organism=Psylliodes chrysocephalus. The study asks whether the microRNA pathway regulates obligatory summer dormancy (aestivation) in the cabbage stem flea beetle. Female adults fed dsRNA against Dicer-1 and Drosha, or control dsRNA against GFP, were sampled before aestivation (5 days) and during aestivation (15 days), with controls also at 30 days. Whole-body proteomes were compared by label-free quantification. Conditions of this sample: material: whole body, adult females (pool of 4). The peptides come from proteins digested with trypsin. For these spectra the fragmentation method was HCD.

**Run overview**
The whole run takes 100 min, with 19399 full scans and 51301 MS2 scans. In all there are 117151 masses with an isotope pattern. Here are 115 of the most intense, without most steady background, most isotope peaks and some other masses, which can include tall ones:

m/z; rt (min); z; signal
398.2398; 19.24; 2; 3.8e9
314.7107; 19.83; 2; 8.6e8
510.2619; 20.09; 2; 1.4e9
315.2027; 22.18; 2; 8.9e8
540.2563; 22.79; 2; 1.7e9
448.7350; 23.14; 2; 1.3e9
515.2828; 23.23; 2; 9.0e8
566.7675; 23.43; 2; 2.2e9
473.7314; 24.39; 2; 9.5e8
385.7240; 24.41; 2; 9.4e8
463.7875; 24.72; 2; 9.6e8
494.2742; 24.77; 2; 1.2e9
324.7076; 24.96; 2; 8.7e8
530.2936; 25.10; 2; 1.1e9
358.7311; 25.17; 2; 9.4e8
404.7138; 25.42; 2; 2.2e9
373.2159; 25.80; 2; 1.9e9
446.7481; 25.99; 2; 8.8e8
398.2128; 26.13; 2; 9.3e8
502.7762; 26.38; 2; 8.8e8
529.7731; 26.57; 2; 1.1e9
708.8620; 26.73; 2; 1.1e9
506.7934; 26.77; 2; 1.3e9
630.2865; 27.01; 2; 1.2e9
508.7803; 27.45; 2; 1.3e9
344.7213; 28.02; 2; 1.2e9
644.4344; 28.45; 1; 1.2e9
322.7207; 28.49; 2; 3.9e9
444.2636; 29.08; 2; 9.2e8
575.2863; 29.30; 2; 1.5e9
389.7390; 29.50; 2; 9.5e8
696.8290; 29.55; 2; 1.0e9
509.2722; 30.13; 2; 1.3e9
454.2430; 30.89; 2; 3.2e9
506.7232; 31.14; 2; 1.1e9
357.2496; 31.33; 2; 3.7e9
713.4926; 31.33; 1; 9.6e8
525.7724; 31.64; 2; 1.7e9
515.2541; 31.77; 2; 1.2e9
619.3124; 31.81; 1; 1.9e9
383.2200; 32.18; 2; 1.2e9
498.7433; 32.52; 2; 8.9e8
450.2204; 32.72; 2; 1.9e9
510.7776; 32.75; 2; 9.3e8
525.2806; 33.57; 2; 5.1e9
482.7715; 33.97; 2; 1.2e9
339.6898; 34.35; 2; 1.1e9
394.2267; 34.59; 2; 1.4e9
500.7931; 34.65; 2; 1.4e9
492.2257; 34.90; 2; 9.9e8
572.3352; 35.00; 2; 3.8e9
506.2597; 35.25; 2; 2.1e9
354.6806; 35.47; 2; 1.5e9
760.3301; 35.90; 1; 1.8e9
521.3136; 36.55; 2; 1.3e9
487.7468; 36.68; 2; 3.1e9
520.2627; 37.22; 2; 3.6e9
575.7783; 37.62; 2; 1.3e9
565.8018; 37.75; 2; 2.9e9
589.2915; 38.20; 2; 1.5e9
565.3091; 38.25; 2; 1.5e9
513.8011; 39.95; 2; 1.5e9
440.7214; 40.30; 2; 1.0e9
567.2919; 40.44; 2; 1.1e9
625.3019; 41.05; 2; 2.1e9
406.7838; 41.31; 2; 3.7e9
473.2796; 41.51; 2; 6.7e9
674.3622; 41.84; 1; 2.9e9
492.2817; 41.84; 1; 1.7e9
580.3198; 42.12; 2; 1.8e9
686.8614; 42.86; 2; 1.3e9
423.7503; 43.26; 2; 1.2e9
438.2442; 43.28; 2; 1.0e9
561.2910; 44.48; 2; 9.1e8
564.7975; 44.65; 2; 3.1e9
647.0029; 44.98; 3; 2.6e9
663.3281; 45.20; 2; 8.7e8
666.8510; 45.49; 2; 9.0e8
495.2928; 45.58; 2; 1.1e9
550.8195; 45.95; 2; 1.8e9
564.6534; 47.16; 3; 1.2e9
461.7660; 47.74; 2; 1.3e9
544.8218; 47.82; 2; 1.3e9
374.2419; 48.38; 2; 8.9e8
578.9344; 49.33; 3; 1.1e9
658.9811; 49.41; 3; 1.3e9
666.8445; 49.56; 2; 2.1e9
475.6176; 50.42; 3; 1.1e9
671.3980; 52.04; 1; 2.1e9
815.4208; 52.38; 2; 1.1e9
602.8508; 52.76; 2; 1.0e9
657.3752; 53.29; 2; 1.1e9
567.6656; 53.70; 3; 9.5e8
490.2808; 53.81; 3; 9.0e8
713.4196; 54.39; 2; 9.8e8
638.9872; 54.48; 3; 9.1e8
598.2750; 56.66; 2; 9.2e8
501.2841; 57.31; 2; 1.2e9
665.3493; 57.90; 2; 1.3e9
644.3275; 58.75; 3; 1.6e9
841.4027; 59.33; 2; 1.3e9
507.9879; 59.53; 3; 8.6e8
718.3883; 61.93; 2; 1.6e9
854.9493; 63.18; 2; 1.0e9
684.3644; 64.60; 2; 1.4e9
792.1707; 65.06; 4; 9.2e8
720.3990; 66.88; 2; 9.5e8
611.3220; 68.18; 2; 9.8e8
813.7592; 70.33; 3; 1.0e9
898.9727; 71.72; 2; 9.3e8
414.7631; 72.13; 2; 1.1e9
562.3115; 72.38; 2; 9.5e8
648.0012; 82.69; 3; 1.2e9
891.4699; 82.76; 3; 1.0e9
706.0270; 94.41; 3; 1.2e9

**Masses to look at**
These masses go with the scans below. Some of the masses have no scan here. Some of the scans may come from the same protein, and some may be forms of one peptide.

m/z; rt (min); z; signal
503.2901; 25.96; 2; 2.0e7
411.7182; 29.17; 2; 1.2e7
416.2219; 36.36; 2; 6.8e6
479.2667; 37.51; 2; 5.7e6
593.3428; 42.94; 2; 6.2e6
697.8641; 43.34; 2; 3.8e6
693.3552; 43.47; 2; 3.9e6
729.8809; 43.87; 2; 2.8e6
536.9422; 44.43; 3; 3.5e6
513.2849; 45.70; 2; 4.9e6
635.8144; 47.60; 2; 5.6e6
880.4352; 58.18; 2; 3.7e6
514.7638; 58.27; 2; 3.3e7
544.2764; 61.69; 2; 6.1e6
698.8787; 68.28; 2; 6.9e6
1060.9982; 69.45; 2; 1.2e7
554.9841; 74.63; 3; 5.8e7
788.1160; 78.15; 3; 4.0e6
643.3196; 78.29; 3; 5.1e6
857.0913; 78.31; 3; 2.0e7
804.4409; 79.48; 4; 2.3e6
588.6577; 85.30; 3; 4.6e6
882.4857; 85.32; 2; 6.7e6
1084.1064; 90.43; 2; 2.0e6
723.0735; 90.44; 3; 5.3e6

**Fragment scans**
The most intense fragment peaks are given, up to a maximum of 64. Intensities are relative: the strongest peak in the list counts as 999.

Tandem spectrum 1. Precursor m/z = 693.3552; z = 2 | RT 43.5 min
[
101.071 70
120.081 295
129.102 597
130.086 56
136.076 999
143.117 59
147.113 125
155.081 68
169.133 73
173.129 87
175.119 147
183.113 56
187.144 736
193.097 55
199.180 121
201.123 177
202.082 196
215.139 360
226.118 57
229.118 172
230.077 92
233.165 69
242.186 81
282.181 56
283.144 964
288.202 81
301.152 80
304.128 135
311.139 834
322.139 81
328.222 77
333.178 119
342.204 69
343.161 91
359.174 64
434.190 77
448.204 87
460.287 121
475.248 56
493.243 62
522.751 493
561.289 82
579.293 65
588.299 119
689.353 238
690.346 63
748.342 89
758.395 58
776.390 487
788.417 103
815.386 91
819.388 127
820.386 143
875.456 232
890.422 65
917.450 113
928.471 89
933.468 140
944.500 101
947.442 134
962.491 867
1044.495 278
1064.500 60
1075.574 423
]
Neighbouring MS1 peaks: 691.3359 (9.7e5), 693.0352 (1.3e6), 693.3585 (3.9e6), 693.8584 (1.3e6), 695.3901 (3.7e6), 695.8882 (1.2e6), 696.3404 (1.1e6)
Explained peaks: [(175.119, "y1 +R"), (288.202, "y2 +I"), (460.287, "y4 +AT"), (689.353, "y6 +ND"), (776.390, "y7 +S"), (875.456, "y8 +V"), (962.491, "y9 +S"), (1075.574, "y10 +I"), (311.139, "b2 +YF"), (493.243, "b4-H2O"), (283.144, "a2"), (173.129, "internal-IS-CO"), (183.113, "internal-IS-H2O"), (187.144, "internal-TI-CO"), (201.123, "internal-IS"), (202.082, "internal-SN"), (215.139, "internal-TI"), (230.077, "internal-ND"), (301.152, "internal-VSN"), (120.081, "F immonium"), (136.076, "Y immonium")]
Call: YFISVSNDATIR (prob. 99%)

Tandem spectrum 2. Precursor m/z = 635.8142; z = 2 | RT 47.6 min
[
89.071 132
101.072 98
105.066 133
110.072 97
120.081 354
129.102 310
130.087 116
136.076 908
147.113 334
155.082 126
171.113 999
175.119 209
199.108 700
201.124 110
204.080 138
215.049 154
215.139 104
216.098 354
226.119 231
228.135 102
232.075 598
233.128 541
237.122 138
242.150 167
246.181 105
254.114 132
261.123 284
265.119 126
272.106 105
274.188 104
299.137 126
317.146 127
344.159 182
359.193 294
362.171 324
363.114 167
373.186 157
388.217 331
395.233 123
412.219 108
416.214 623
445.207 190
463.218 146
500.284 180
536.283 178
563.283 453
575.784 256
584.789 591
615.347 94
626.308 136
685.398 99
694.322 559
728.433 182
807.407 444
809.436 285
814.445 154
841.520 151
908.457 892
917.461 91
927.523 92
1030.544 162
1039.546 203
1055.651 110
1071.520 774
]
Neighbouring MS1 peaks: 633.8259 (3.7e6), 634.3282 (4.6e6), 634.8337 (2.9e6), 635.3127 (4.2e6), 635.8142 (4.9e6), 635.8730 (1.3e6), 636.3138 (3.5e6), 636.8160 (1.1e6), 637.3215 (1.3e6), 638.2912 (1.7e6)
Explained peaks: [(147.113, "y1 +K"), (359.193, "y3 +PD"), (416.214, "y4 +G"), (563.283, "y5 +F"), (694.322, "y6 +M"), (807.407, "y7 +I"), (908.457, "y8 +T"), (1071.520, "y9 +Y"), (584.789, "y10²⁺ +P"), (199.108, "b2 +TP"), (362.171, "b3 +Y"), (463.218, "b4 +T"), (129.102, "y1-H2O"), (130.087, "y1-NH3"), (575.784, "y10-H2O²⁺"), (344.159, "b3-H2O"), (445.207, "b4-H2O"), (171.113, "a2"), (626.308, "p-H2O²⁺"), (155.082, "internal-GP"), (215.139, "internal-TI"), (233.128, "internal-PY-CO"), (237.122, "internal-YT-CO"), (261.123, "internal-PY"), (265.119, "internal-YT"), (120.081, "F immonium"), (136.076, "Y immonium")]
Call: TPYTIMFGPDK at M+1 (prob. 90%)

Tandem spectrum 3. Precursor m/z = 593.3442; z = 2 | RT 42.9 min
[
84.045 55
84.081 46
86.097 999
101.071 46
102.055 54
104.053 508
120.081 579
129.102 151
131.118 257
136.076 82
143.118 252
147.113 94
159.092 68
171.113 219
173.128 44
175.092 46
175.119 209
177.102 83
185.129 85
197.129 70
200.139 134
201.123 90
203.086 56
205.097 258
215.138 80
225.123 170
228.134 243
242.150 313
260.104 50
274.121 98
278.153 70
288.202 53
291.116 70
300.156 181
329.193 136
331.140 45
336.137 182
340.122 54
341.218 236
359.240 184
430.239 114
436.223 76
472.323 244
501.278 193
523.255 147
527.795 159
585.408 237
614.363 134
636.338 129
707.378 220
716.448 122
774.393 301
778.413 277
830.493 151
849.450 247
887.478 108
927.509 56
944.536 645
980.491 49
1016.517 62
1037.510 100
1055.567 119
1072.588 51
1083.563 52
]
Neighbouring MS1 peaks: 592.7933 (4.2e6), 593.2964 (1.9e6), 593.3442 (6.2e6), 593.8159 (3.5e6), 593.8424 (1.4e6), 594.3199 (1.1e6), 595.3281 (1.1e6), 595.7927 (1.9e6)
Explained peaks: [(175.119, "y1 +R"), (288.202, "y2 +L"), (359.240, "y3 +A"), (472.323, "y4 +I"), (585.408, "y5 +I"), (716.448, "y6 +M"), (830.493, "y7 +N"), (944.536, "y8 +N"), (1072.588, "y9 +Q"), (242.150, "b2 +IQ"), (927.509, "y8-NH3"), (1055.567, "y9-NH3"), (225.123, "b2-NH3"), (84.045, "Q-NH3 immonium"), (86.097, "L/I immonium"), (101.071, "Q immonium"), (104.053, "M immonium")]
Call: IQNNMIIALR (prob. 99%)
Probably co-isolated: FGMAAALSGTMK (2+), giving y1 147.113, b2 205.097, y2 278.153, b3 336.137, y4 436.223, y5 523.255, y6 636.338, y7 707.378, y8 778.413, y9 849.450, y10 980.491, y11 1037.510

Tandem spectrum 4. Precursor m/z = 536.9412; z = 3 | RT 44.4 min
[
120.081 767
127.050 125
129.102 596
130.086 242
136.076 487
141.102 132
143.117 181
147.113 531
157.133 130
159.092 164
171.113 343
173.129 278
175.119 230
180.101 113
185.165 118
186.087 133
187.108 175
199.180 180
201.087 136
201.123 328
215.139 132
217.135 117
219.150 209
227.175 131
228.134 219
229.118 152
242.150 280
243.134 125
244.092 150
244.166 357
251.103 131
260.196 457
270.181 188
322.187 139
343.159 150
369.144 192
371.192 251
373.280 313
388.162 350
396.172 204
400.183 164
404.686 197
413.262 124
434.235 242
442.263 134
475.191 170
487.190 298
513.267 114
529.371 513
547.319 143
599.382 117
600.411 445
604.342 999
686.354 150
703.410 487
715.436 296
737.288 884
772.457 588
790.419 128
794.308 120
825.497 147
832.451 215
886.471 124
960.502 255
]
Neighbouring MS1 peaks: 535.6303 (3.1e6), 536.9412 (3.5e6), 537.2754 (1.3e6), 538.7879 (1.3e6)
Explained peaks: [(147.113, "y1 +K"), (260.196, "y2 +L"), (373.280, "y3 +I"), (529.371, "y5 +GV"), (600.411, "y6 +A"), (715.436, "y7 +D"), (772.457, "y8 +G"), (251.103, "b2 +SY"), (388.162, "b3 +H"), (475.191, "b4 +S"), (737.288, "b6 +FD"), (369.144, "b6²⁺"), (129.102, "y1-H2O"), (130.086, "y1-NH3"), (228.134, "internal-AGV"), (244.092, "internal-GDA"), (270.181, "internal-GVI"), (343.159, "internal-VGDA"), (487.190, "internal-HSFD"), (120.081, "F immonium"), (136.076, "Y immonium")]
Call: SYHSFDVGDAGVILK at M+1 (prob. 99%)

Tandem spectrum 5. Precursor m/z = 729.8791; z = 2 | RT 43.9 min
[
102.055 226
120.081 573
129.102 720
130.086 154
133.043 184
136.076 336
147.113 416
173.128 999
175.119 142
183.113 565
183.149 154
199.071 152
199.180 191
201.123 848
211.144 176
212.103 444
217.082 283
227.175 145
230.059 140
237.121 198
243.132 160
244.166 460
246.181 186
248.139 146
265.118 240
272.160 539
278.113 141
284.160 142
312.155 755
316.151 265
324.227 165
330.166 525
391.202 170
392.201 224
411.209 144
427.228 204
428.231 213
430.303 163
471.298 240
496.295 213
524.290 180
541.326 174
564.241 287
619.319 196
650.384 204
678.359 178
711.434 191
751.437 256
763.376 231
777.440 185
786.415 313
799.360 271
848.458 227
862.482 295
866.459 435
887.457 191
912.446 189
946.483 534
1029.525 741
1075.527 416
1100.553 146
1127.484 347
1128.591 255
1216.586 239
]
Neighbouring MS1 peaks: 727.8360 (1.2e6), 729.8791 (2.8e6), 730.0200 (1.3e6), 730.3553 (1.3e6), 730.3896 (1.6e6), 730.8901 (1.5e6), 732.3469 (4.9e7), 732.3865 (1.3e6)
Explained peaks: [(147.113, "y1 +K"), (246.181, "y2 +V"), (430.303, "y4 +AI"), (650.384, "y6 +GY"), (751.437, "y7 +T"), (866.459, "y8 +D"), (1029.525, "y9 +Y"), (1128.591, "y10 +V"), (201.123, "b2 +LS"), (330.166, "b3 +E"), (129.102, "y1-H2O"), (130.086, "y1-NH3"), (848.458, "y8-H2O"), (183.113, "b2-H2O"), (312.155, "b3-H2O"), (173.128, "a2"), (316.151, "internal-SEV"), (102.055, "E immonium"), (136.076, "Y immonium")]
Call: LSEVYDTGYAIVK at M+1 (prob. 99%)

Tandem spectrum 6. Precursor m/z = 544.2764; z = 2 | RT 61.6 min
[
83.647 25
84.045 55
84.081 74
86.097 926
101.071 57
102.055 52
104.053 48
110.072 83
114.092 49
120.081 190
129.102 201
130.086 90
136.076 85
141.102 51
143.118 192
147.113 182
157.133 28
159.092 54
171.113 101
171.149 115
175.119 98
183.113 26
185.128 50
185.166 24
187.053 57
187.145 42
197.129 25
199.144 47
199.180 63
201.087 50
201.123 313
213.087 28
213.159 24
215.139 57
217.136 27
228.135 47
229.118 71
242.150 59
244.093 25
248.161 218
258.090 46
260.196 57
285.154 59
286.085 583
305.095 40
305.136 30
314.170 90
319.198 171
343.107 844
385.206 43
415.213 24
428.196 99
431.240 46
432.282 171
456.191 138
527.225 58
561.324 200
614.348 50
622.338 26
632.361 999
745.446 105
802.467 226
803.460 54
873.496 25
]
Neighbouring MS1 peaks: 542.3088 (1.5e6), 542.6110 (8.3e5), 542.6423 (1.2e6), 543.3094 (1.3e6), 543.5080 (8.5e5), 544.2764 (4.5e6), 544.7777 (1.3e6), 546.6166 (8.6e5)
Explained peaks: [(147.113, "y1 +K"), (248.161, "y2 +T"), (319.198, "y3 +A"), (432.282, "y4 +L"), (561.324, "y5 +E"), (632.361, "y6 +A"), (745.446, "y7 +L"), (802.467, "y8 +G"), (873.496, "y9 +A"), (286.085, "b3 +C(pyrocam)AA"), (343.107, "b4 +G"), (456.191, "b5 +L"), (527.225, "b6 +A"), (129.102, "y1-H2O"), (130.086, "y1-NH3"), (614.348, "y6-H2O"), (187.053, "a2"), (258.090, "a3"), (428.196, "a5"), (143.118, "internal-GL-CO"), (157.133, "internal-LA-CO"), (171.113, "internal-GL"), (185.128, "internal-LA"), (201.087, "internal-AE"), (242.150, "internal-AGL"), (314.170, "internal-LAE"), (385.206, "internal-AELA"), (84.045, "E-H2O immonium"), (84.081, "K-NH3 immonium"), (86.097, "L/I immonium"), (102.055, "E immonium")]
Call: C(pyrocam)AAGLAELATK (prob. 75%)

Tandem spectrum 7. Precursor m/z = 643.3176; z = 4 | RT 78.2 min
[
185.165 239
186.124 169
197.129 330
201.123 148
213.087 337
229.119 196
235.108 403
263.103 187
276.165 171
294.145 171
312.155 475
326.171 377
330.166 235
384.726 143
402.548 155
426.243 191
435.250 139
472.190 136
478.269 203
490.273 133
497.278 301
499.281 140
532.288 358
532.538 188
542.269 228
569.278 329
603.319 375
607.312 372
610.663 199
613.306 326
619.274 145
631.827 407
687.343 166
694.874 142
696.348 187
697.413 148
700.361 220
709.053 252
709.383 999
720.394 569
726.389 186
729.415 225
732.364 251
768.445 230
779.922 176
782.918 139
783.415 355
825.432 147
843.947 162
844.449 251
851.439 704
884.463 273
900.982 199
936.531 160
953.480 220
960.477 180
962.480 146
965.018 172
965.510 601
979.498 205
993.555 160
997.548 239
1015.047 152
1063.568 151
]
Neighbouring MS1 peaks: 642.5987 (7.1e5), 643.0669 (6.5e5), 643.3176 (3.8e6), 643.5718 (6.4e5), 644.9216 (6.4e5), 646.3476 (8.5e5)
Explained peaks: [(276.165, "y2 +TR"), (542.269, "y4 +HE"), (613.306, "y5 +A"), (726.389, "y6 +L"), (936.531, "y8 +PL"), (993.555, "y9 +G"), (497.278, "y9²⁺"), (603.319, "y11²⁺ +PD"), (402.548, "y11³⁺"), (631.827, "y12²⁺ +G"), (696.348, "y13²⁺ +E"), (229.119, "b2 +LD"), (619.274, "b5 +ENF"), (732.364, "b6 +L"), (960.477, "b8 +ID"), (687.343, "y13-H2O²⁺"), (201.123, "a2"), (330.166, "a3")]
Call: LDENFLIDFAEGPDGPLLAHETR at M+1 (prob. 98%)

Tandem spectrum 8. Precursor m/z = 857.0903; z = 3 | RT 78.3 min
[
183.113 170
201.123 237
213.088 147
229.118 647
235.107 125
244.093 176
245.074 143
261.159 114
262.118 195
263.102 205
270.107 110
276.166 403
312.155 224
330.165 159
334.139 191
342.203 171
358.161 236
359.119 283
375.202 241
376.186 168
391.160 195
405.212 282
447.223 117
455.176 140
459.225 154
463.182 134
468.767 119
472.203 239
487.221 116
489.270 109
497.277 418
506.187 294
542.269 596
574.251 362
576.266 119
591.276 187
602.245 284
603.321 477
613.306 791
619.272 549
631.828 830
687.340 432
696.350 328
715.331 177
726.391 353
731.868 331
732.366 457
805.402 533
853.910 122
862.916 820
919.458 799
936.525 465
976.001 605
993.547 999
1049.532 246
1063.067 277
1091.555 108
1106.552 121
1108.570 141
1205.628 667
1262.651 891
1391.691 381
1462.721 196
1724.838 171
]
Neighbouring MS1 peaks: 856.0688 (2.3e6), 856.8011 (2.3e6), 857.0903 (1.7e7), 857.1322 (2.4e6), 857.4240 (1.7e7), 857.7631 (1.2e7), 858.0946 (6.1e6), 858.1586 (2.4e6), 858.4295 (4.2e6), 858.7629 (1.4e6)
Explained peaks: [(276.166, "y2 +TR"), (405.212, "y3 +E"), (542.269, "y4 +H"), (613.306, "y5 +A"), (726.391, "y6 +L"), (936.525, "y8 +PL"), (468.767, "y8²⁺"), (993.547, "y9 +G"), (497.277, "y9²⁺"), (1108.570, "y10 +D"), (1205.628, "y11 +P"), (603.321, "y11²⁺"), (1262.651, "y12 +G"), (631.828, "y12²⁺"), (1391.691, "y13 +E"), (696.350, "y13²⁺"), (1462.721, "y14 +A"), (731.868, "y14²⁺"), (805.402, "y15²⁺ +F"), (1724.838, "y16 +D"), (862.916, "y16²⁺"), (919.458, "y17²⁺ +I"), (976.001, "y18²⁺ +L"), (1049.532, "y19²⁺ +F"), (1106.552, "y20²⁺ +N"), (229.118, "b2 +LD"), (358.161, "b3 +E"), (472.203, "b4 +N"), (619.272, "b5 +F"), (1091.555, "y10-NH3"), (687.340, "y13-H2O²⁺"), (853.910, "y16-H2O²⁺"), (455.176, "b4-NH3"), (602.245, "b5-NH3"), (715.331, "b6-NH3"), (201.123, "a2"), (330.165, "a3"), (591.276, "a5"), (213.088, "internal-PD"), (235.107, "internal-DF-CO"), (244.093, "internal-EN"), (261.159, "internal-FL"), (262.118, "internal-NF"), (263.102, "internal-DF"), (270.107, "internal-GPD"), (334.139, "internal-DFA"), (342.203, "internal-LID"), (359.119, "internal-DEN"), (375.202, "internal-NFL"), (376.186, "internal-IDF"), (391.160, "internal-ENF"), (447.223, "internal-IDFA"), (463.182, "internal-DFAE"), (489.270, "internal-FLID"), (506.187, "internal-DENF"), (732.366, "y14²⁺ 13C")]
Call: LDENFLIDFAEGPDGPLLAHETR (prob. 99%)

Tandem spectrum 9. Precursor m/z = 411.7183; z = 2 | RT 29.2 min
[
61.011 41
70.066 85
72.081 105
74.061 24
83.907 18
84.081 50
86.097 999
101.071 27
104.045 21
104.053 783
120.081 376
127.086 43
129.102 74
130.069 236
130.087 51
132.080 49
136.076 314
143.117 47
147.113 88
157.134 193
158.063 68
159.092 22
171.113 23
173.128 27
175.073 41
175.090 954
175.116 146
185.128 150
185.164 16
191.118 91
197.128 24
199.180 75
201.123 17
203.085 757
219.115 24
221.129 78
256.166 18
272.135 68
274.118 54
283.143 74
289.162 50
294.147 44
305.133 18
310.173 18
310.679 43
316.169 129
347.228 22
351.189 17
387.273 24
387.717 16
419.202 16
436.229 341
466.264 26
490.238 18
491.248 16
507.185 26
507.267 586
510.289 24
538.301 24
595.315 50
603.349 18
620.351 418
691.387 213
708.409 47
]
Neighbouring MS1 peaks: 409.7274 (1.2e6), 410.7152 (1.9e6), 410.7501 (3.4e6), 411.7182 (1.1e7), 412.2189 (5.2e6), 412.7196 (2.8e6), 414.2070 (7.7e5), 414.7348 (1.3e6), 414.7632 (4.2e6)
Explained peaks: [(175.116, "y1 +R"), (289.162, "y2 +N"), (436.229, "y3 +F"), (507.267, "y4 +A"), (620.351, "y5 +L"), (310.679, "y5²⁺"), (691.387, "y6 +A"), (203.085, "b2 +MA"), (316.169, "b3 +L"), (272.135, "y2-NH3"), (419.202, "y3-NH3"), (490.238, "y4-NH3"), (175.090, "a2"), (157.134, "internal-AL-CO"), (185.128, "internal-AL"), (191.118, "internal-AF-CO"), (219.115, "internal-AF"), (256.166, "internal-ALA"), (86.097, "L/I immonium"), (104.053, "M immonium"), (120.081, "F immonium")]
Call: MALAFNR (prob. 99%)

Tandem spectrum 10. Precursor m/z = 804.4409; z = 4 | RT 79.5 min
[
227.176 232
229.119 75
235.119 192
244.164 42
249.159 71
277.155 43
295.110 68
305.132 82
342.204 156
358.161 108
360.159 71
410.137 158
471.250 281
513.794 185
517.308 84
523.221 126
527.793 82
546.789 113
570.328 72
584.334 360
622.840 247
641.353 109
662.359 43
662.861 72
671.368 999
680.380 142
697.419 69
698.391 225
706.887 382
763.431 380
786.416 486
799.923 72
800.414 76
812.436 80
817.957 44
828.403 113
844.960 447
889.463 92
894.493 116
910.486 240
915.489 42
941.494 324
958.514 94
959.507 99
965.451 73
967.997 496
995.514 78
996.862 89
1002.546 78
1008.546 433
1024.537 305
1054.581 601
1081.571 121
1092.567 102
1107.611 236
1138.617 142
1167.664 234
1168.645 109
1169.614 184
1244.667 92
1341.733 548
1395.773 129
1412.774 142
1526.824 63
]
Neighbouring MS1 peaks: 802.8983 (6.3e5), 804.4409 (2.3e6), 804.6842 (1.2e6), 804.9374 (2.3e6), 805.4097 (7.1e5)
Explained peaks: [(517.308, "y4"), (680.380, "y5 +Y"), (894.493, "y7 +TL"), (1008.546, "y8 +N"), (1107.611, "y9 +V"), (1244.667, "y10 +H"), (622.840, "y10²⁺"), (1341.733, "y11 +P"), (671.368, "y11²⁺"), (1412.774, "y12 +A"), (706.887, "y12²⁺"), (763.431, "y13²⁺ +I"), (844.960, "y14²⁺ +Y"), (910.486, "y15²⁺ +M"), (967.997, "y16²⁺ +D"), (1024.537, "y17²⁺ +L"), (915.489, "y23³⁺"), (958.514, "y24³⁺ +E"), (996.862, "y25³⁺ +D"), (227.176, "b2 +LL"), (342.204, "b3 +D"), (471.250, "b4 +E"), (584.334, "b5 +I"), (941.494, "b8 +KDN"), (1054.581, "b9 +L"), (527.793, "b9²⁺"), (1167.664, "b10 +L"), (1395.773, "b12 +LD"), (698.391, "b12²⁺"), (1526.824, "b13 +M"), (662.359, "y5-H2O"), (662.861, "y11-NH3²⁺"), (799.923, "p-H2O⁴⁺"), (229.119, "internal-LD"), (235.119, "internal-PH"), (249.159, "internal-YI-CO"), (277.155, "internal-YI"), (295.110, "internal-MY"), (358.161, "internal-LDE"), (360.159, "internal-LDM"), (410.137, "internal-DMY"), (523.221, "internal-LDMY")]
Call: LLDEIKDNLLLDMYIAPHVNTLYTQIR (prob. 90%)

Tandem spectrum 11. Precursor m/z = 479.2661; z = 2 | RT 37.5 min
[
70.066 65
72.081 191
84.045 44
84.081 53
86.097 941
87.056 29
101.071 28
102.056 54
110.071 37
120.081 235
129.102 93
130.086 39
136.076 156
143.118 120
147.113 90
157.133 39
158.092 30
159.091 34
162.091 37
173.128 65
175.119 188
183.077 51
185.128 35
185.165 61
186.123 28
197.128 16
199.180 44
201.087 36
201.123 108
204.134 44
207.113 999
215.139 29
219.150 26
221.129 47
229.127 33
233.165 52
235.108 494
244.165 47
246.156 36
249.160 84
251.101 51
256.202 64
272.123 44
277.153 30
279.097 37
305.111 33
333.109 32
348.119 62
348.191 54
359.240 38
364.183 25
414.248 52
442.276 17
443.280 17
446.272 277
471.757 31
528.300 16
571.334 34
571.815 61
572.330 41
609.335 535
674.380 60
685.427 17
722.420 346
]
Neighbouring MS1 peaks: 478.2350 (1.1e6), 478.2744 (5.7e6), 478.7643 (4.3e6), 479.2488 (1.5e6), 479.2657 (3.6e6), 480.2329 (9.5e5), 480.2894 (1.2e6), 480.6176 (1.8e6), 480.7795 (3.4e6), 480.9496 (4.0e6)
Explained peaks: [(175.119, "y1 +R"), (246.156, "y2 +A"), (359.240, "y3 +I"), (446.272, "y4 +S"), (609.335, "y5 +Y"), (722.420, "y6 +I"), (235.108, "b2 +SF"), (348.191, "b3 +I"), (158.092, "y1-NH3"), (229.127, "y2-NH3"), (207.113, "a2"), (157.133, "internal-IA-CO"), (173.128, "internal-SI-CO"), (185.128, "internal-IA"), (201.123, "internal-SI"), (249.160, "internal-IY-CO"), (251.101, "internal-YS"), (277.153, "internal-IY"), (86.097, "L/I immonium"), (120.081, "F immonium"), (136.076, "Y immonium")]
Call: SFIYSIAR at M+1 (prob. 99%)

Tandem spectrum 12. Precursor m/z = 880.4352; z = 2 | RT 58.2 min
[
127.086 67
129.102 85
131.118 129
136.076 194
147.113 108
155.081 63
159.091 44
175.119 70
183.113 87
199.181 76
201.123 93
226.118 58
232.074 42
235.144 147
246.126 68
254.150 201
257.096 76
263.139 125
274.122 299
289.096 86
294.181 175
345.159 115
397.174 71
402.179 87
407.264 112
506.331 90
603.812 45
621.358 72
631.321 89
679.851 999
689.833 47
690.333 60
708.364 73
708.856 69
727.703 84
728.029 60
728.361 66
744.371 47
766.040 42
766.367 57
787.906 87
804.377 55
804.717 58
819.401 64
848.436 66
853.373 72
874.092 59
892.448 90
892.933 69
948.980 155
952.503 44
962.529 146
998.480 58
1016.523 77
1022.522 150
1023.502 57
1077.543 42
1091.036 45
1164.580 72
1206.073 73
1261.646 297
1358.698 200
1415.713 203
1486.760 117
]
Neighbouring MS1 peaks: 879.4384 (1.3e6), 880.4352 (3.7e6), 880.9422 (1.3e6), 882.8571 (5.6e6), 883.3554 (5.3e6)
Explained peaks: [(147.113, "y1 +K"), (294.181, "y2 +F"), (407.264, "y3 +L"), (506.331, "y4 +V"), (621.358, "y5 +D"), (962.529, "y9"), (1077.543, "y10 +D"), (1164.580, "y11 +S"), (1261.646, "y12 +P"), (631.321, "y12²⁺"), (1358.698, "y13 +P"), (679.851, "y13²⁺"), (1415.713, "y14 +G"), (708.364, "y14²⁺"), (1486.760, "y15 +A"), (274.122, "b2 +LC(cam)"), (345.159, "b3 +A"), (402.179, "b4 +G"), (129.102, "y1-H2O"), (246.126, "a2"), (127.086, "internal-GP-CO"), (155.081, "internal-GP"), (226.118, "internal-AGP"), (232.074, "internal-C(cam)A"), (289.096, "internal-C(cam)AG"), (397.174, "internal-PPSD")]
Call: LC(cam)AGPPSDGNAVDVLFK (prob. 99%)

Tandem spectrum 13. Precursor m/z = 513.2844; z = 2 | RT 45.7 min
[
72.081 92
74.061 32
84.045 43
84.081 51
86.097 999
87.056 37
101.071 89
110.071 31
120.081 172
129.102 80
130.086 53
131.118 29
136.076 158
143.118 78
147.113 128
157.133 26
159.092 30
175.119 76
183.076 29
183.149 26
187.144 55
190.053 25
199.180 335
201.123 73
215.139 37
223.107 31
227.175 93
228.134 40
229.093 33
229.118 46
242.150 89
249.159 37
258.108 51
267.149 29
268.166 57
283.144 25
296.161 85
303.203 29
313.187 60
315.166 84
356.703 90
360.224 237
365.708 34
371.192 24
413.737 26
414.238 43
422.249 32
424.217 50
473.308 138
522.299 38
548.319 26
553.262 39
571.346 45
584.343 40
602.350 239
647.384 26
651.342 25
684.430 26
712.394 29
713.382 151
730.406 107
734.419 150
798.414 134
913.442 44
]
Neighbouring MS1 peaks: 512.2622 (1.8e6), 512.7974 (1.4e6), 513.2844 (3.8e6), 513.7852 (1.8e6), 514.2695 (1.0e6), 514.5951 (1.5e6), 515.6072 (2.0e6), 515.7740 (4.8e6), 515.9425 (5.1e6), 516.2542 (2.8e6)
Explained peaks: [(147.113, "y1 +K"), (303.203, "y3 +GV"), (360.224, "y4 +G"), (473.308, "y5 +I"), (602.350, "y6 +E"), (730.406, "y7 +Q"), (365.708, "y7²⁺"), (422.249, "y8²⁺ +L"), (183.076, "b2 +(pyro)-QA"), (296.161, "b3 +L"), (424.217, "b4 +Q"), (553.262, "b5 +E"), (129.102, "y1-H2O"), (130.086, "y1-NH3"), (584.343, "y6-H2O"), (712.394, "y7-H2O"), (713.382, "y7-NH3"), (356.703, "y7-H2O²⁺"), (413.737, "y8-NH3²⁺"), (84.045, "a1"), (268.166, "a3"), (228.134, "internal-IGG"), (242.150, "internal-LQ"), (258.108, "internal-QE"), (313.187, "internal-ALQ"), (371.192, "internal-LQE"), (72.081, "V immonium"), (84.081, "K-NH3 immonium"), (86.097, "L/I immonium"), (101.071, "Q immonium")]
Call: (pyro)-QALQEIGGVK (prob. 99%)

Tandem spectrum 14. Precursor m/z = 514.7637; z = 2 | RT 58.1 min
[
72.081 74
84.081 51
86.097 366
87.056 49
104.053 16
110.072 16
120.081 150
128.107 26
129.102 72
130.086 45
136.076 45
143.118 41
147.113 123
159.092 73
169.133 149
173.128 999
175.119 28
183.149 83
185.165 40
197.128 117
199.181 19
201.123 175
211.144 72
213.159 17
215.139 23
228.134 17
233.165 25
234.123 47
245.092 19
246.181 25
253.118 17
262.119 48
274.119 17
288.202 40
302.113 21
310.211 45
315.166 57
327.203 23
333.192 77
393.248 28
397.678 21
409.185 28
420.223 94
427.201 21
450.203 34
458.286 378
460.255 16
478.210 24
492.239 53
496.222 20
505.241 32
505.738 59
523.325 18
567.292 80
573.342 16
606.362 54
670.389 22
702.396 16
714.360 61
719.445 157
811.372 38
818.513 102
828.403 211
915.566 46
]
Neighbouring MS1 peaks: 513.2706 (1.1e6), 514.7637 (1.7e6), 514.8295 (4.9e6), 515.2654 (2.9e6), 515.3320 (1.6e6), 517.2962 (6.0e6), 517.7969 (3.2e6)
Explained peaks: [(147.113, "y1 +K"), (333.192, "y2 +W"), (420.223, "y3 +S"), (567.292, "y4 +F"), (714.360, "y5 +F"), (828.403, "y6 +N"), (201.123, "b2 +SI"), (315.166, "b3 +N"), (129.102, "y1-H2O"), (130.086, "y1-NH3"), (811.372, "y6-NH3"), (173.128, "a2"), (228.134, "internal-IN"), (234.123, "internal-NF-CO"), (262.119, "internal-NF"), (274.119, "internal-SW"), (409.185, "internal-NFF"), (496.222, "internal-NFFS"), (84.081, "K-NH3 immonium"), (86.097, "L/I immonium"), (87.056, "N immonium"), (120.081, "F immonium"), (159.092, "W immonium")]
Call: SINFFSWK (prob. 99%)

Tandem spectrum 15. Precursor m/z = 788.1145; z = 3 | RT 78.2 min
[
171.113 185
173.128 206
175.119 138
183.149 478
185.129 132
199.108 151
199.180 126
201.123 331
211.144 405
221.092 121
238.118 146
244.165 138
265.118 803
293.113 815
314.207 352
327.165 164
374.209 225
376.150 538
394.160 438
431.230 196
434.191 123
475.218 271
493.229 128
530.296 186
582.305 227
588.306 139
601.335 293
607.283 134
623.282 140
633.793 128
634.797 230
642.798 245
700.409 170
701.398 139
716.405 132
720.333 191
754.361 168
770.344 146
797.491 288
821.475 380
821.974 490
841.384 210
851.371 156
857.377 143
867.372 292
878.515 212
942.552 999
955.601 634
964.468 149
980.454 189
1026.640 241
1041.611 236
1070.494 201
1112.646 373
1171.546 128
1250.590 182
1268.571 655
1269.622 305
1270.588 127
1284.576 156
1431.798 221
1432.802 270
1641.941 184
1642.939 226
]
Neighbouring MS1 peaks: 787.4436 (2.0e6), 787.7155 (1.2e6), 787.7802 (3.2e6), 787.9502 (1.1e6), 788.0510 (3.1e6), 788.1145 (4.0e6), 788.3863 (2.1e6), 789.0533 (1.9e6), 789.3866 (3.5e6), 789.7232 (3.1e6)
Explained peaks: [(942.552, "y8"), (1041.611, "y9 +V"), (1112.646, "y10 +A"), (1431.798, "y13 +YGV"), (716.405, "y13²⁺"), (1641.941, "y15 +PI"), (821.475, "y15²⁺"), (293.113, "b2 +YE"), (394.160, "b3 +T"), (493.229, "b4 +V"), (376.150, "b3-H2O"), (475.218, "b4-H2O"), (588.306, "b5-H2O"), (265.118, "a2"), (314.207, "internal-TVI"), (374.209, "internal-PIY"), (431.230, "internal-PIYG"), (530.296, "internal-PIYGV"), (582.305, "internal-PFHIS"), (601.335, "internal-PIYGVA"), (821.974, "y15²⁺ 13C"), (1432.802, "y13 13C"), (1642.939, "y15 13C")]
Call: YETVILPIYGVAVPFHISTIK at M+2 (prob. 90%)

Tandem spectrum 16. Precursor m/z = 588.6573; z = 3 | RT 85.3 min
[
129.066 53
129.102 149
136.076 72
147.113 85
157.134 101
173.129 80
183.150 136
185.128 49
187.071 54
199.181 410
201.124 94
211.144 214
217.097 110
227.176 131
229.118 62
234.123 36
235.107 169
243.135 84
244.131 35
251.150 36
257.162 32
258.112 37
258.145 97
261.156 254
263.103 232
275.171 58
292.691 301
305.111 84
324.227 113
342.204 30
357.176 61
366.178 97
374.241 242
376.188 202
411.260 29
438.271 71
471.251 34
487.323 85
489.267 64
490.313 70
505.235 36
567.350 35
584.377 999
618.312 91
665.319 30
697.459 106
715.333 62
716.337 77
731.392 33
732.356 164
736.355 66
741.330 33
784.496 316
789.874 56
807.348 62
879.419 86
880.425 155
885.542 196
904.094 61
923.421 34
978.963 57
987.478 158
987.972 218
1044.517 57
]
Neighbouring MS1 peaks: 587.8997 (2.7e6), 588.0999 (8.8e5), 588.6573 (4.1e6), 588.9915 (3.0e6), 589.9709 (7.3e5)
Explained peaks: [(147.113, "y1 +K"), (261.156, "y2 +N"), (374.241, "y3 +L"), (487.323, "y4 +L"), (584.377, "y5 +P"), (292.691, "y5²⁺"), (697.459, "y6 +L"), (784.496, "y7 +S"), (885.542, "y8 +T"), (263.103, "b2 +FD"), (376.188, "b3 +I"), (489.267, "b4 +L"), (618.312, "b5 +E"), (732.356, "b6 +N"), (879.419, "b7 +F"), (129.102, "y1-H2O"), (244.131, "y2-NH3"), (567.350, "y5-NH3"), (715.333, "b6-NH3"), (235.107, "a2"), (173.129, "internal-SL-CO"), (183.150, "internal-LP-CO"), (199.181, "internal-IL-CO"), (201.124, "internal-SL"), (211.144, "internal-LP"), (227.176, "internal-IL"), (229.118, "internal-DI"), (243.135, "internal-LE"), (324.227, "internal-LPL"), (342.204, "internal-DIL"), (357.176, "internal-LEN"), (411.260, "internal-SLPL"), (438.271, "internal-PLLN")]
Call: FDILENFTSLPLLNK (prob. 99%)

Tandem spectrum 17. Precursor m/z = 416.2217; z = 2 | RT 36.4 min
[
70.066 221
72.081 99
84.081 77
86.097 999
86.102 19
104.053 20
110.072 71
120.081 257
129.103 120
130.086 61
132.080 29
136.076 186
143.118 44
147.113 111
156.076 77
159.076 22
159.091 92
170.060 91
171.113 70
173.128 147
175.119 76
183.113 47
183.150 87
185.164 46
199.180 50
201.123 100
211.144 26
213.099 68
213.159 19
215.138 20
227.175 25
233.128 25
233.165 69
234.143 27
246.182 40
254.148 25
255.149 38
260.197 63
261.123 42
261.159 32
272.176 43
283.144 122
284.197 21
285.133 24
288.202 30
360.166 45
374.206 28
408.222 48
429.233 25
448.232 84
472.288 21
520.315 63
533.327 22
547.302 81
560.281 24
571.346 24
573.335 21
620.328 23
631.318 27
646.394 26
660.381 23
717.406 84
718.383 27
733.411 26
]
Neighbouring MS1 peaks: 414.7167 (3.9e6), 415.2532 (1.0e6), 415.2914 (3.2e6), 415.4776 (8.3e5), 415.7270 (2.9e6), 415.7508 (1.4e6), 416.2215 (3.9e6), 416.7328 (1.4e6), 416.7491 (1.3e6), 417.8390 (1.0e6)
Explained peaks: [(156.076, "y1 +H"), (213.099, "y2 +G"), (360.166, "y3 +F"), (560.281, "y5 +SL"), (631.318, "y6 +A"), (201.123, "b2 +LS"), (183.113, "b2-H2O"), (254.148, "b3-H2O"), (173.128, "a2"), (159.076, "internal-SA"), (233.165, "internal-LF-CO"), (261.159, "internal-LF"), (86.097, "L/I immonium"), (110.072, "H immonium"), (120.081, "F immonium")]
Call: LSASLFGH (prob. 60%)

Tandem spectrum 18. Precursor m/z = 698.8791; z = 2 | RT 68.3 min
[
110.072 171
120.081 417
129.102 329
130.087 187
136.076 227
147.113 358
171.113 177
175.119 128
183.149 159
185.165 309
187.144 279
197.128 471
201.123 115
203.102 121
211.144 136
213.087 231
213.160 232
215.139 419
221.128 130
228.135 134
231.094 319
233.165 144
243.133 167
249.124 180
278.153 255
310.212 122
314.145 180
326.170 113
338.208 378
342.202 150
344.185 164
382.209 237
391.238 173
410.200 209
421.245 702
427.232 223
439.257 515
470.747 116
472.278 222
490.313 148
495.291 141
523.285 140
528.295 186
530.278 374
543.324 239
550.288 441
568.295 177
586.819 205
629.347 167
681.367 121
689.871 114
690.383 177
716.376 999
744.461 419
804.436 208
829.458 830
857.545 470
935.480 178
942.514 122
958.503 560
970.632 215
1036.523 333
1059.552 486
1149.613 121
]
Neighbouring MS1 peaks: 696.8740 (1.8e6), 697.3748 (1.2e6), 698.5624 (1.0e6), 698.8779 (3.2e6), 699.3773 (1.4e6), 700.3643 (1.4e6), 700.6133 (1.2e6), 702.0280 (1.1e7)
Explained peaks: [(147.113, "y1 +K"), (278.153, "y2 +M"), (391.238, "y3 +L"), (528.295, "y4 +H"), (629.347, "y5 +T"), (716.376, "y6 +S"), (829.458, "y7 +I"), (958.503, "y8 +E"), (1059.552, "y9 +T"), (530.278, "y9²⁺"), (586.819, "y10²⁺ +L"), (338.208, "b3 +(pyro)-QIL"), (439.257, "b4 +T"), (568.295, "b5 +E"), (129.102, "y1-H2O"), (130.087, "y1-NH3"), (470.747, "y8-H2O²⁺"), (421.245, "b4-H2O"), (550.288, "b5-H2O"), (197.128, "a2"), (310.212, "a3"), (689.871, "p-H2O²⁺"), (187.144, "internal-LT-CO"), (201.123, "internal-IS"), (215.139, "internal-LT"), (243.133, "internal-EI"), (110.072, "H immonium")]
Call: (pyro)-QILTEISTHLMK (prob. 99%)
Probably co-isolated: FTITMNFPSLAR (2+), giving y1 175.119, b2 249.124, y5 543.324, y7 804.436, y8 935.480, y9 1036.523, y10 1149.613

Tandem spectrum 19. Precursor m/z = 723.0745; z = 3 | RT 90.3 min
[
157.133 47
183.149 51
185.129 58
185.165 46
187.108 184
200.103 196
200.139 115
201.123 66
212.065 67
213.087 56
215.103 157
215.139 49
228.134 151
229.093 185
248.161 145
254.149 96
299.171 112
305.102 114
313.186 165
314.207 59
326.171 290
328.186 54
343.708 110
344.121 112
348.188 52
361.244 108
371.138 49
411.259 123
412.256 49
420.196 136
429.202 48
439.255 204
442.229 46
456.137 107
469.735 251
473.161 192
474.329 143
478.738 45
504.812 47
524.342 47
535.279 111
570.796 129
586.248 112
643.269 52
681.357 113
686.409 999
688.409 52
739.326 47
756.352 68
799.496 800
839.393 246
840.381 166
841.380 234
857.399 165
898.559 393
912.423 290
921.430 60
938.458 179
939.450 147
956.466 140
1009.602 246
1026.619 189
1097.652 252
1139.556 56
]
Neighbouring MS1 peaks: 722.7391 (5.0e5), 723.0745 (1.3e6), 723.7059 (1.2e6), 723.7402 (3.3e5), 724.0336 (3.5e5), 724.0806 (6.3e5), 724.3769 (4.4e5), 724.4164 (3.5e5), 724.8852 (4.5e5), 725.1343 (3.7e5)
Explained peaks: [(248.161, "y2 +TK"), (361.244, "y3 +I"), (474.329, "y4 +L"), (686.409, "y6 +PD"), (343.708, "y6²⁺"), (799.496, "y7 +L"), (898.559, "y8 +V"), (1026.619, "y9 +Q"), (1097.652, "y10 +A"), (229.093, "b2 +NN"), (344.121, "b3 +D"), (473.161, "b4 +E"), (586.248, "b5 +I"), (643.269, "b6 +G"), (756.352, "b7 +I"), (857.399, "b8 +T"), (956.466, "b9 +V"), (1009.602, "y9-NH3"), (504.812, "y9-H2O²⁺"), (212.065, "b2-NH3"), (456.137, "b4-NH3"), (739.326, "b7-NH3"), (839.393, "b8-H2O"), (840.381, "b8-NH3"), (938.458, "b9-H2O"), (939.450, "b9-NH3"), (157.133, "internal-LA-CO"), (185.129, "internal-LA"), (200.103, "internal-AQ"), (200.139, "internal-QV-CO"), (201.123, "internal-TV"), (213.087, "internal-PD"), (215.139, "internal-IT"), (228.134, "internal-QV"), (299.171, "internal-AQV"), (313.186, "internal-LAQ"), (314.207, "internal-ITV"), (326.171, "internal-LPD"), (412.256, "internal-VLAQ"), (439.255, "internal-LPDL"), (841.380, "b8-NH3 13C")]
Call: NNDEIGITVLAQVLPDLITK at M+1 (prob. 99%)

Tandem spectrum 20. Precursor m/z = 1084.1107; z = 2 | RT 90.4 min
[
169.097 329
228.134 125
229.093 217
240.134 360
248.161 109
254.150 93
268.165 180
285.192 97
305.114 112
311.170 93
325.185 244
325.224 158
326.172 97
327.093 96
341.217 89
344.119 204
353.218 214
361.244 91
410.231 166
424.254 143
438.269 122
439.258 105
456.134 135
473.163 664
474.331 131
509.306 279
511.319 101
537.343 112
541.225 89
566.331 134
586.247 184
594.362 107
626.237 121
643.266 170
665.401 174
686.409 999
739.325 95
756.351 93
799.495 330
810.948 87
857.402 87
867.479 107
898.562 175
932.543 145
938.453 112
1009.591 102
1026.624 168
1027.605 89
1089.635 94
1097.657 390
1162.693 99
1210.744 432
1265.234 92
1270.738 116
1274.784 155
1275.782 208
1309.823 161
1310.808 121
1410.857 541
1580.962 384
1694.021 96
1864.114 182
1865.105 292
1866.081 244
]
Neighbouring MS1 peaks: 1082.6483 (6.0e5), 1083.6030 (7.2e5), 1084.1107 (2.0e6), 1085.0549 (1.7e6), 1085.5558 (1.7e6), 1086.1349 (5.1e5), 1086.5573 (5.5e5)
Explained peaks: [(248.161, "y2 +TK"), (361.244, "y3 +I"), (474.331, "y4 +L"), (686.409, "y6 +PD"), (799.495, "y7 +L"), (898.562, "y8 +V"), (1026.624, "y9 +Q"), (1097.657, "y10 +A"), (1210.744, "y11 +L"), (1309.823, "y12 +V"), (1410.857, "y13 +T"), (1580.962, "y15 +GI"), (229.093, "b2 +NN"), (344.119, "b3 +D"), (473.163, "b4 +E"), (586.247, "b5 +I"), (643.266, "b6 +G"), (756.351, "b7 +I"), (857.402, "b8 +T"), (1009.591, "y9-NH3"), (327.093, "b3-NH3"), (456.134, "b4-NH3"), (626.237, "b6-NH3"), (739.325, "b7-NH3"), (938.453, "b9-H2O"), (228.134, "internal-QV"), (326.172, "internal-LPD"), (341.217, "internal-QVL"), (438.269, "internal-QVLP"), (439.258, "internal-LPDL")]
Call: NNDEIGITVLAQVLPDLITK at M+1 (prob. 99%)

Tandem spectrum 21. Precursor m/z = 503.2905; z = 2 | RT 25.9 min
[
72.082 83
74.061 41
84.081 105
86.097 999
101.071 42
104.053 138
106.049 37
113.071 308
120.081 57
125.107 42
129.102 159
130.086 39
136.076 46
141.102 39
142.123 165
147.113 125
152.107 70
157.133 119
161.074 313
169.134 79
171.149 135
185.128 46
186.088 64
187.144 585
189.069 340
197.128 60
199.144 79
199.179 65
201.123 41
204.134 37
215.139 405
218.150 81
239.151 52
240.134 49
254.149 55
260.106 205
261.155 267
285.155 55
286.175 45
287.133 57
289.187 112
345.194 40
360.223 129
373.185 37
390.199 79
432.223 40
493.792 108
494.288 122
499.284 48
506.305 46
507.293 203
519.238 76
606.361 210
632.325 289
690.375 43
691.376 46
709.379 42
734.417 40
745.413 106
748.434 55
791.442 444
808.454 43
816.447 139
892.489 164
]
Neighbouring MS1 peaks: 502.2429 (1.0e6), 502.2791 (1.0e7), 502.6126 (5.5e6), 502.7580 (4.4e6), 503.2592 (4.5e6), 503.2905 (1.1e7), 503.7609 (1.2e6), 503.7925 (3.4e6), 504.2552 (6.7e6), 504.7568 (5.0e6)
Explained peaks: [(147.113, "y1 +K"), (204.134, "y2 +G"), (261.155, "y3 +G"), (360.223, "y4 +V"), (507.293, "y5 +F"), (254.149, "y5²⁺"), (606.361, "y6 +V"), (734.417, "y7 +Q"), (791.442, "y8 +G"), (892.489, "y9 +T"), (215.139, "b2 +LT"), (499.284, "b5 +GQV"), (129.102, "y1-H2O"), (130.086, "y1-NH3"), (197.128, "b2-H2O"), (187.144, "a2"), (494.288, "p-H2O²⁺"), (186.088, "internal-GQ"), (285.155, "internal-GQV"), (287.133, "internal-TGQ"), (432.223, "internal-GQVF"), (72.082, "V immonium"), (74.061, "T immonium"), (84.081, "K-NH3 immonium"), (86.097, "L/I immonium"), (101.071, "Q immonium"), (120.081, "F immonium")]
Call: LTGQVFVGGK (prob. 99%)

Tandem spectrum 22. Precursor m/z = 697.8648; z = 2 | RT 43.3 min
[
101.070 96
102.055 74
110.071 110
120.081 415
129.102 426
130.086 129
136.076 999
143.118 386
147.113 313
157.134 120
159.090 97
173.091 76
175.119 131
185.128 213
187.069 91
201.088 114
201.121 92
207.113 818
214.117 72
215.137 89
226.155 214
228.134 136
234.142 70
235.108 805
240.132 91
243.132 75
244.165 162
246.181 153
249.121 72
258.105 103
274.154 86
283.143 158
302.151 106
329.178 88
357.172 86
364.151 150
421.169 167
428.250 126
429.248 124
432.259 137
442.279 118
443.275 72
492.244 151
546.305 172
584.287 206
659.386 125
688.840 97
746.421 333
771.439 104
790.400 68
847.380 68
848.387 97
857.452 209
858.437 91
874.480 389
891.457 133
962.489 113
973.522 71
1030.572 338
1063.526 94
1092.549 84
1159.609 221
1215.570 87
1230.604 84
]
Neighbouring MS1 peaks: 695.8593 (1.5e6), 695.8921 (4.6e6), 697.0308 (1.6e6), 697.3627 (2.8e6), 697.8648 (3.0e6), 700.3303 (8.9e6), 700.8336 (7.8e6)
Explained peaks: [(147.113, "y1 +K"), (246.181, "y2 +V"), (432.259, "y3 +W"), (546.305, "y4 +N"), (659.386, "y5 +L"), (746.421, "y6 +S"), (874.480, "y7 +Q"), (1030.572, "y9 +GV"), (1159.609, "y10 +E"), (235.108, "b2 +YA"), (364.151, "b3 +E"), (421.169, "b4 +G"), (129.102, "y1-H2O"), (130.086, "y1-NH3"), (857.452, "y7-NH3"), (207.113, "a2"), (688.840, "p-NH3²⁺"), (173.091, "internal-AE-CO"), (187.069, "internal-EG"), (201.088, "internal-AE"), (201.121, "internal-SL"), (228.134, "internal-VQ"), (428.250, "internal-VQSL"), (101.070, "Q immonium"), (102.055, "E immonium"), (136.076, "Y immonium"), (159.090, "W immonium")]
Call: YAEGVQSLNWVK at M+1 (prob. 99%)

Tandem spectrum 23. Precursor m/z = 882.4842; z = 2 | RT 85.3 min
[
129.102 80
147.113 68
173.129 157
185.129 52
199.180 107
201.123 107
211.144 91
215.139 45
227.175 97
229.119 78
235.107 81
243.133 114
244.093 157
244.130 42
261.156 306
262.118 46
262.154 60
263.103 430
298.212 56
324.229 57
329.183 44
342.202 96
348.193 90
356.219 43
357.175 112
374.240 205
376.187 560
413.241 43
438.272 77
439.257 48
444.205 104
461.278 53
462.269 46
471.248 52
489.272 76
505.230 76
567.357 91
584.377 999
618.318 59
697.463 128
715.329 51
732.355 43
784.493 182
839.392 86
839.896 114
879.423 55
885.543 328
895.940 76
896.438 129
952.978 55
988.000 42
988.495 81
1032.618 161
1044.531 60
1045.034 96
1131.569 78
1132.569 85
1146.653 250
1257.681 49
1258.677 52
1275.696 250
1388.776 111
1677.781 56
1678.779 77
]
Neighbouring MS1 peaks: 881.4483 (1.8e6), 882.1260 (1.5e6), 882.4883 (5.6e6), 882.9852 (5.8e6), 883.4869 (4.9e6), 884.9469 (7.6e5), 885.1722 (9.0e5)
Same neutral mass as scan 16, at another charge and at about the same time. The peaks in common include that scan's b7, y1, y2, y3, y5, y6, y7 and y8.
Explained peaks: [(147.113, "y1 +K"), (261.156, "y2 +N"), (374.240, "y3 +L"), (584.377, "y5 +PL"), (697.463, "y6 +L"), (784.493, "y7 +S"), (885.543, "y8 +T"), (1032.618, "y9 +F"), (1146.653, "y10 +N"), (1275.696, "y11 +E"), (1388.776, "y12 +L"), (263.103, "b2 +FD"), (376.187, "b3 +I"), (489.272, "b4 +L"), (618.318, "b5 +E"), (732.355, "b6 +N"), (879.423, "b7 +F"), (129.102, "y1-H2O"), (244.130, "y2-NH3"), (1257.681, "y11-H2O"), (1258.677, "y11-NH3"), (715.329, "b6-NH3"), (235.107, "a2"), (348.193, "a3"), (461.278, "a4"), (173.129, "internal-SL-CO"), (199.180, "internal-IL-CO"), (201.123, "internal-SL"), (211.144, "internal-LP"), (215.139, "internal-LE-CO"), (227.175, "internal-IL"), (229.119, "internal-DI"), (243.133, "internal-LE"), (244.093, "internal-EN"), (262.118, "internal-NF"), (324.229, "internal-LPL"), (342.202, "internal-DIL"), (356.219, "internal-ILE"), (357.175, "internal-LEN"), (438.272, "internal-PLLN"), (471.248, "internal-DILE")]
Call: FDILENFTSLPLLNK (prob. 99%)

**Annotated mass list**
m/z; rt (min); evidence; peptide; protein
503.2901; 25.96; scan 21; LTGQVFVGGK; Methanethiol oxidase (A0A9P0CSW1)
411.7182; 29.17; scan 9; MALAFNR; PCI domain-containing protein (A0A9P0CFV2)
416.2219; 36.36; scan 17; LSASLFGH (uncertain); Phospholipase A-2-activating protein (A0A9P0DDT2), if the peptide is right
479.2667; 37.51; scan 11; SFIYSIAR at M+1; Phospholipase A-2-activating protein (A0A9P0DDT2)
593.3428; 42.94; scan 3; IQNNMIIALR; Phospholipase A-2-activating protein (A0A9P0DDT2)
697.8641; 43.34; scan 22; YAEGVQSLNWVK at M+1; FACT complex subunit (A0A9P0CT49)
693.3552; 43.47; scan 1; YFISVSNDATIR; Phospholipase A-2-activating protein (A0A9P0DDT2)
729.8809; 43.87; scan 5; LSEVYDTGYAIVK at M+1; FACT complex subunit (A0A9P0CT49)
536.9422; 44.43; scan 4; SYHSFDVGDAGVILK at M+1; Phospholipase A-2-activating protein (A0A9P0DDT2)
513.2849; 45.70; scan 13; (pyro)-QALQEIGGVK; Phospholipase A-2-activating protein (A0A9P0DDT2)
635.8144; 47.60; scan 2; TPYTIMFGPDK at M+1; -
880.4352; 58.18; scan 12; LC(cam)AGPPSDGNAVDVLFK; Phospholipase A-2-activating protein (A0A9P0DDT2)
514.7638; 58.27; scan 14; SINFFSWK; Methanethiol oxidase (A0A9P0CSW1)
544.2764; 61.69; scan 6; C(pyrocam)AAGLAELATK (uncertain); PCI domain-containing protein (A0A9P0CFV2), if the peptide is right
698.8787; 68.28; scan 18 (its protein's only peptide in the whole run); (pyro)-QILTEISTHLMK; COP9 signalosome complex subunit 4 (A0A9P0CWU8) (rests on one peptide)
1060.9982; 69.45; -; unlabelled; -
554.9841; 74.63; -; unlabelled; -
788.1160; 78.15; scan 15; YETVILPIYGVAVPFHISTIK at M+2; FACT complex subunit (A0A9P0CT49)
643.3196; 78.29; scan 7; LDENFLIDFAEGPDGPLLAHETR at M+1; Methanethiol oxidase (A0A9P0CSW1)
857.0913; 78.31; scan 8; LDENFLIDFAEGPDGPLLAHETR; Methanethiol oxidase (A0A9P0CSW1)
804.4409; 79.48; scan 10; LLDEIKDNLLLDMYIAPHVNTLYTQIR; PCI domain-containing protein (A0A9P0CFV2)
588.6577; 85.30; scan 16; FDILENFTSLPLLNK; Phospholipase A-2-activating protein (A0A9P0DDT2)
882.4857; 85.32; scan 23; FDILENFTSLPLLNK; Phospholipase A-2-activating protein (A0A9P0DDT2)
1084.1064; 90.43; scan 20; NNDEIGITVLAQVLPDLITK at M+1; Phospholipase A-2-activating protein (A0A9P0DDT2)
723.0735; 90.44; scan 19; NNDEIGITVLAQVLPDLITK at M+1; Phospholipase A-2-activating protein (A0A9P0DDT2)

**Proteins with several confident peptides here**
- Scans 1, 3, 4, 11, 12, 13, 16, 19, 20 and 23: 8 peptides of Phospholipase A-2-activating protein (PSYICH_LOCUS15306, A0A9P0DDT2). These scans cover residues 206-217, 234-241, 327-336, 548-562, 589-605, 656-665, 685-699 and 719-738 of its 806 residues. Scan 17 may belong here too.
- Scans 5, 15 and 22: 3 peptides of FACT complex subunit (PSYICH_LOCUS9484, A0A9P0CT49). These scans cover residues 319-331, 537-557 and 895-906 of its 1132 residues.
- Scans 7, 8, 14 and 21: 3 peptides of Methanethiol oxidase (PSYICH_LOCUS6523, A0A9P0CSW1). These scans cover residues 228-235, 348-357 and 441-463 of its 478 residues.
- Scans 9 and 10: 2 peptides of PCI domain-containing protein (PSYICH_LOCUS722, A0A9P0CFV2). These scans cover residues 333-359 and 378-384 of its 473 residues. Scan 6 may belong here too.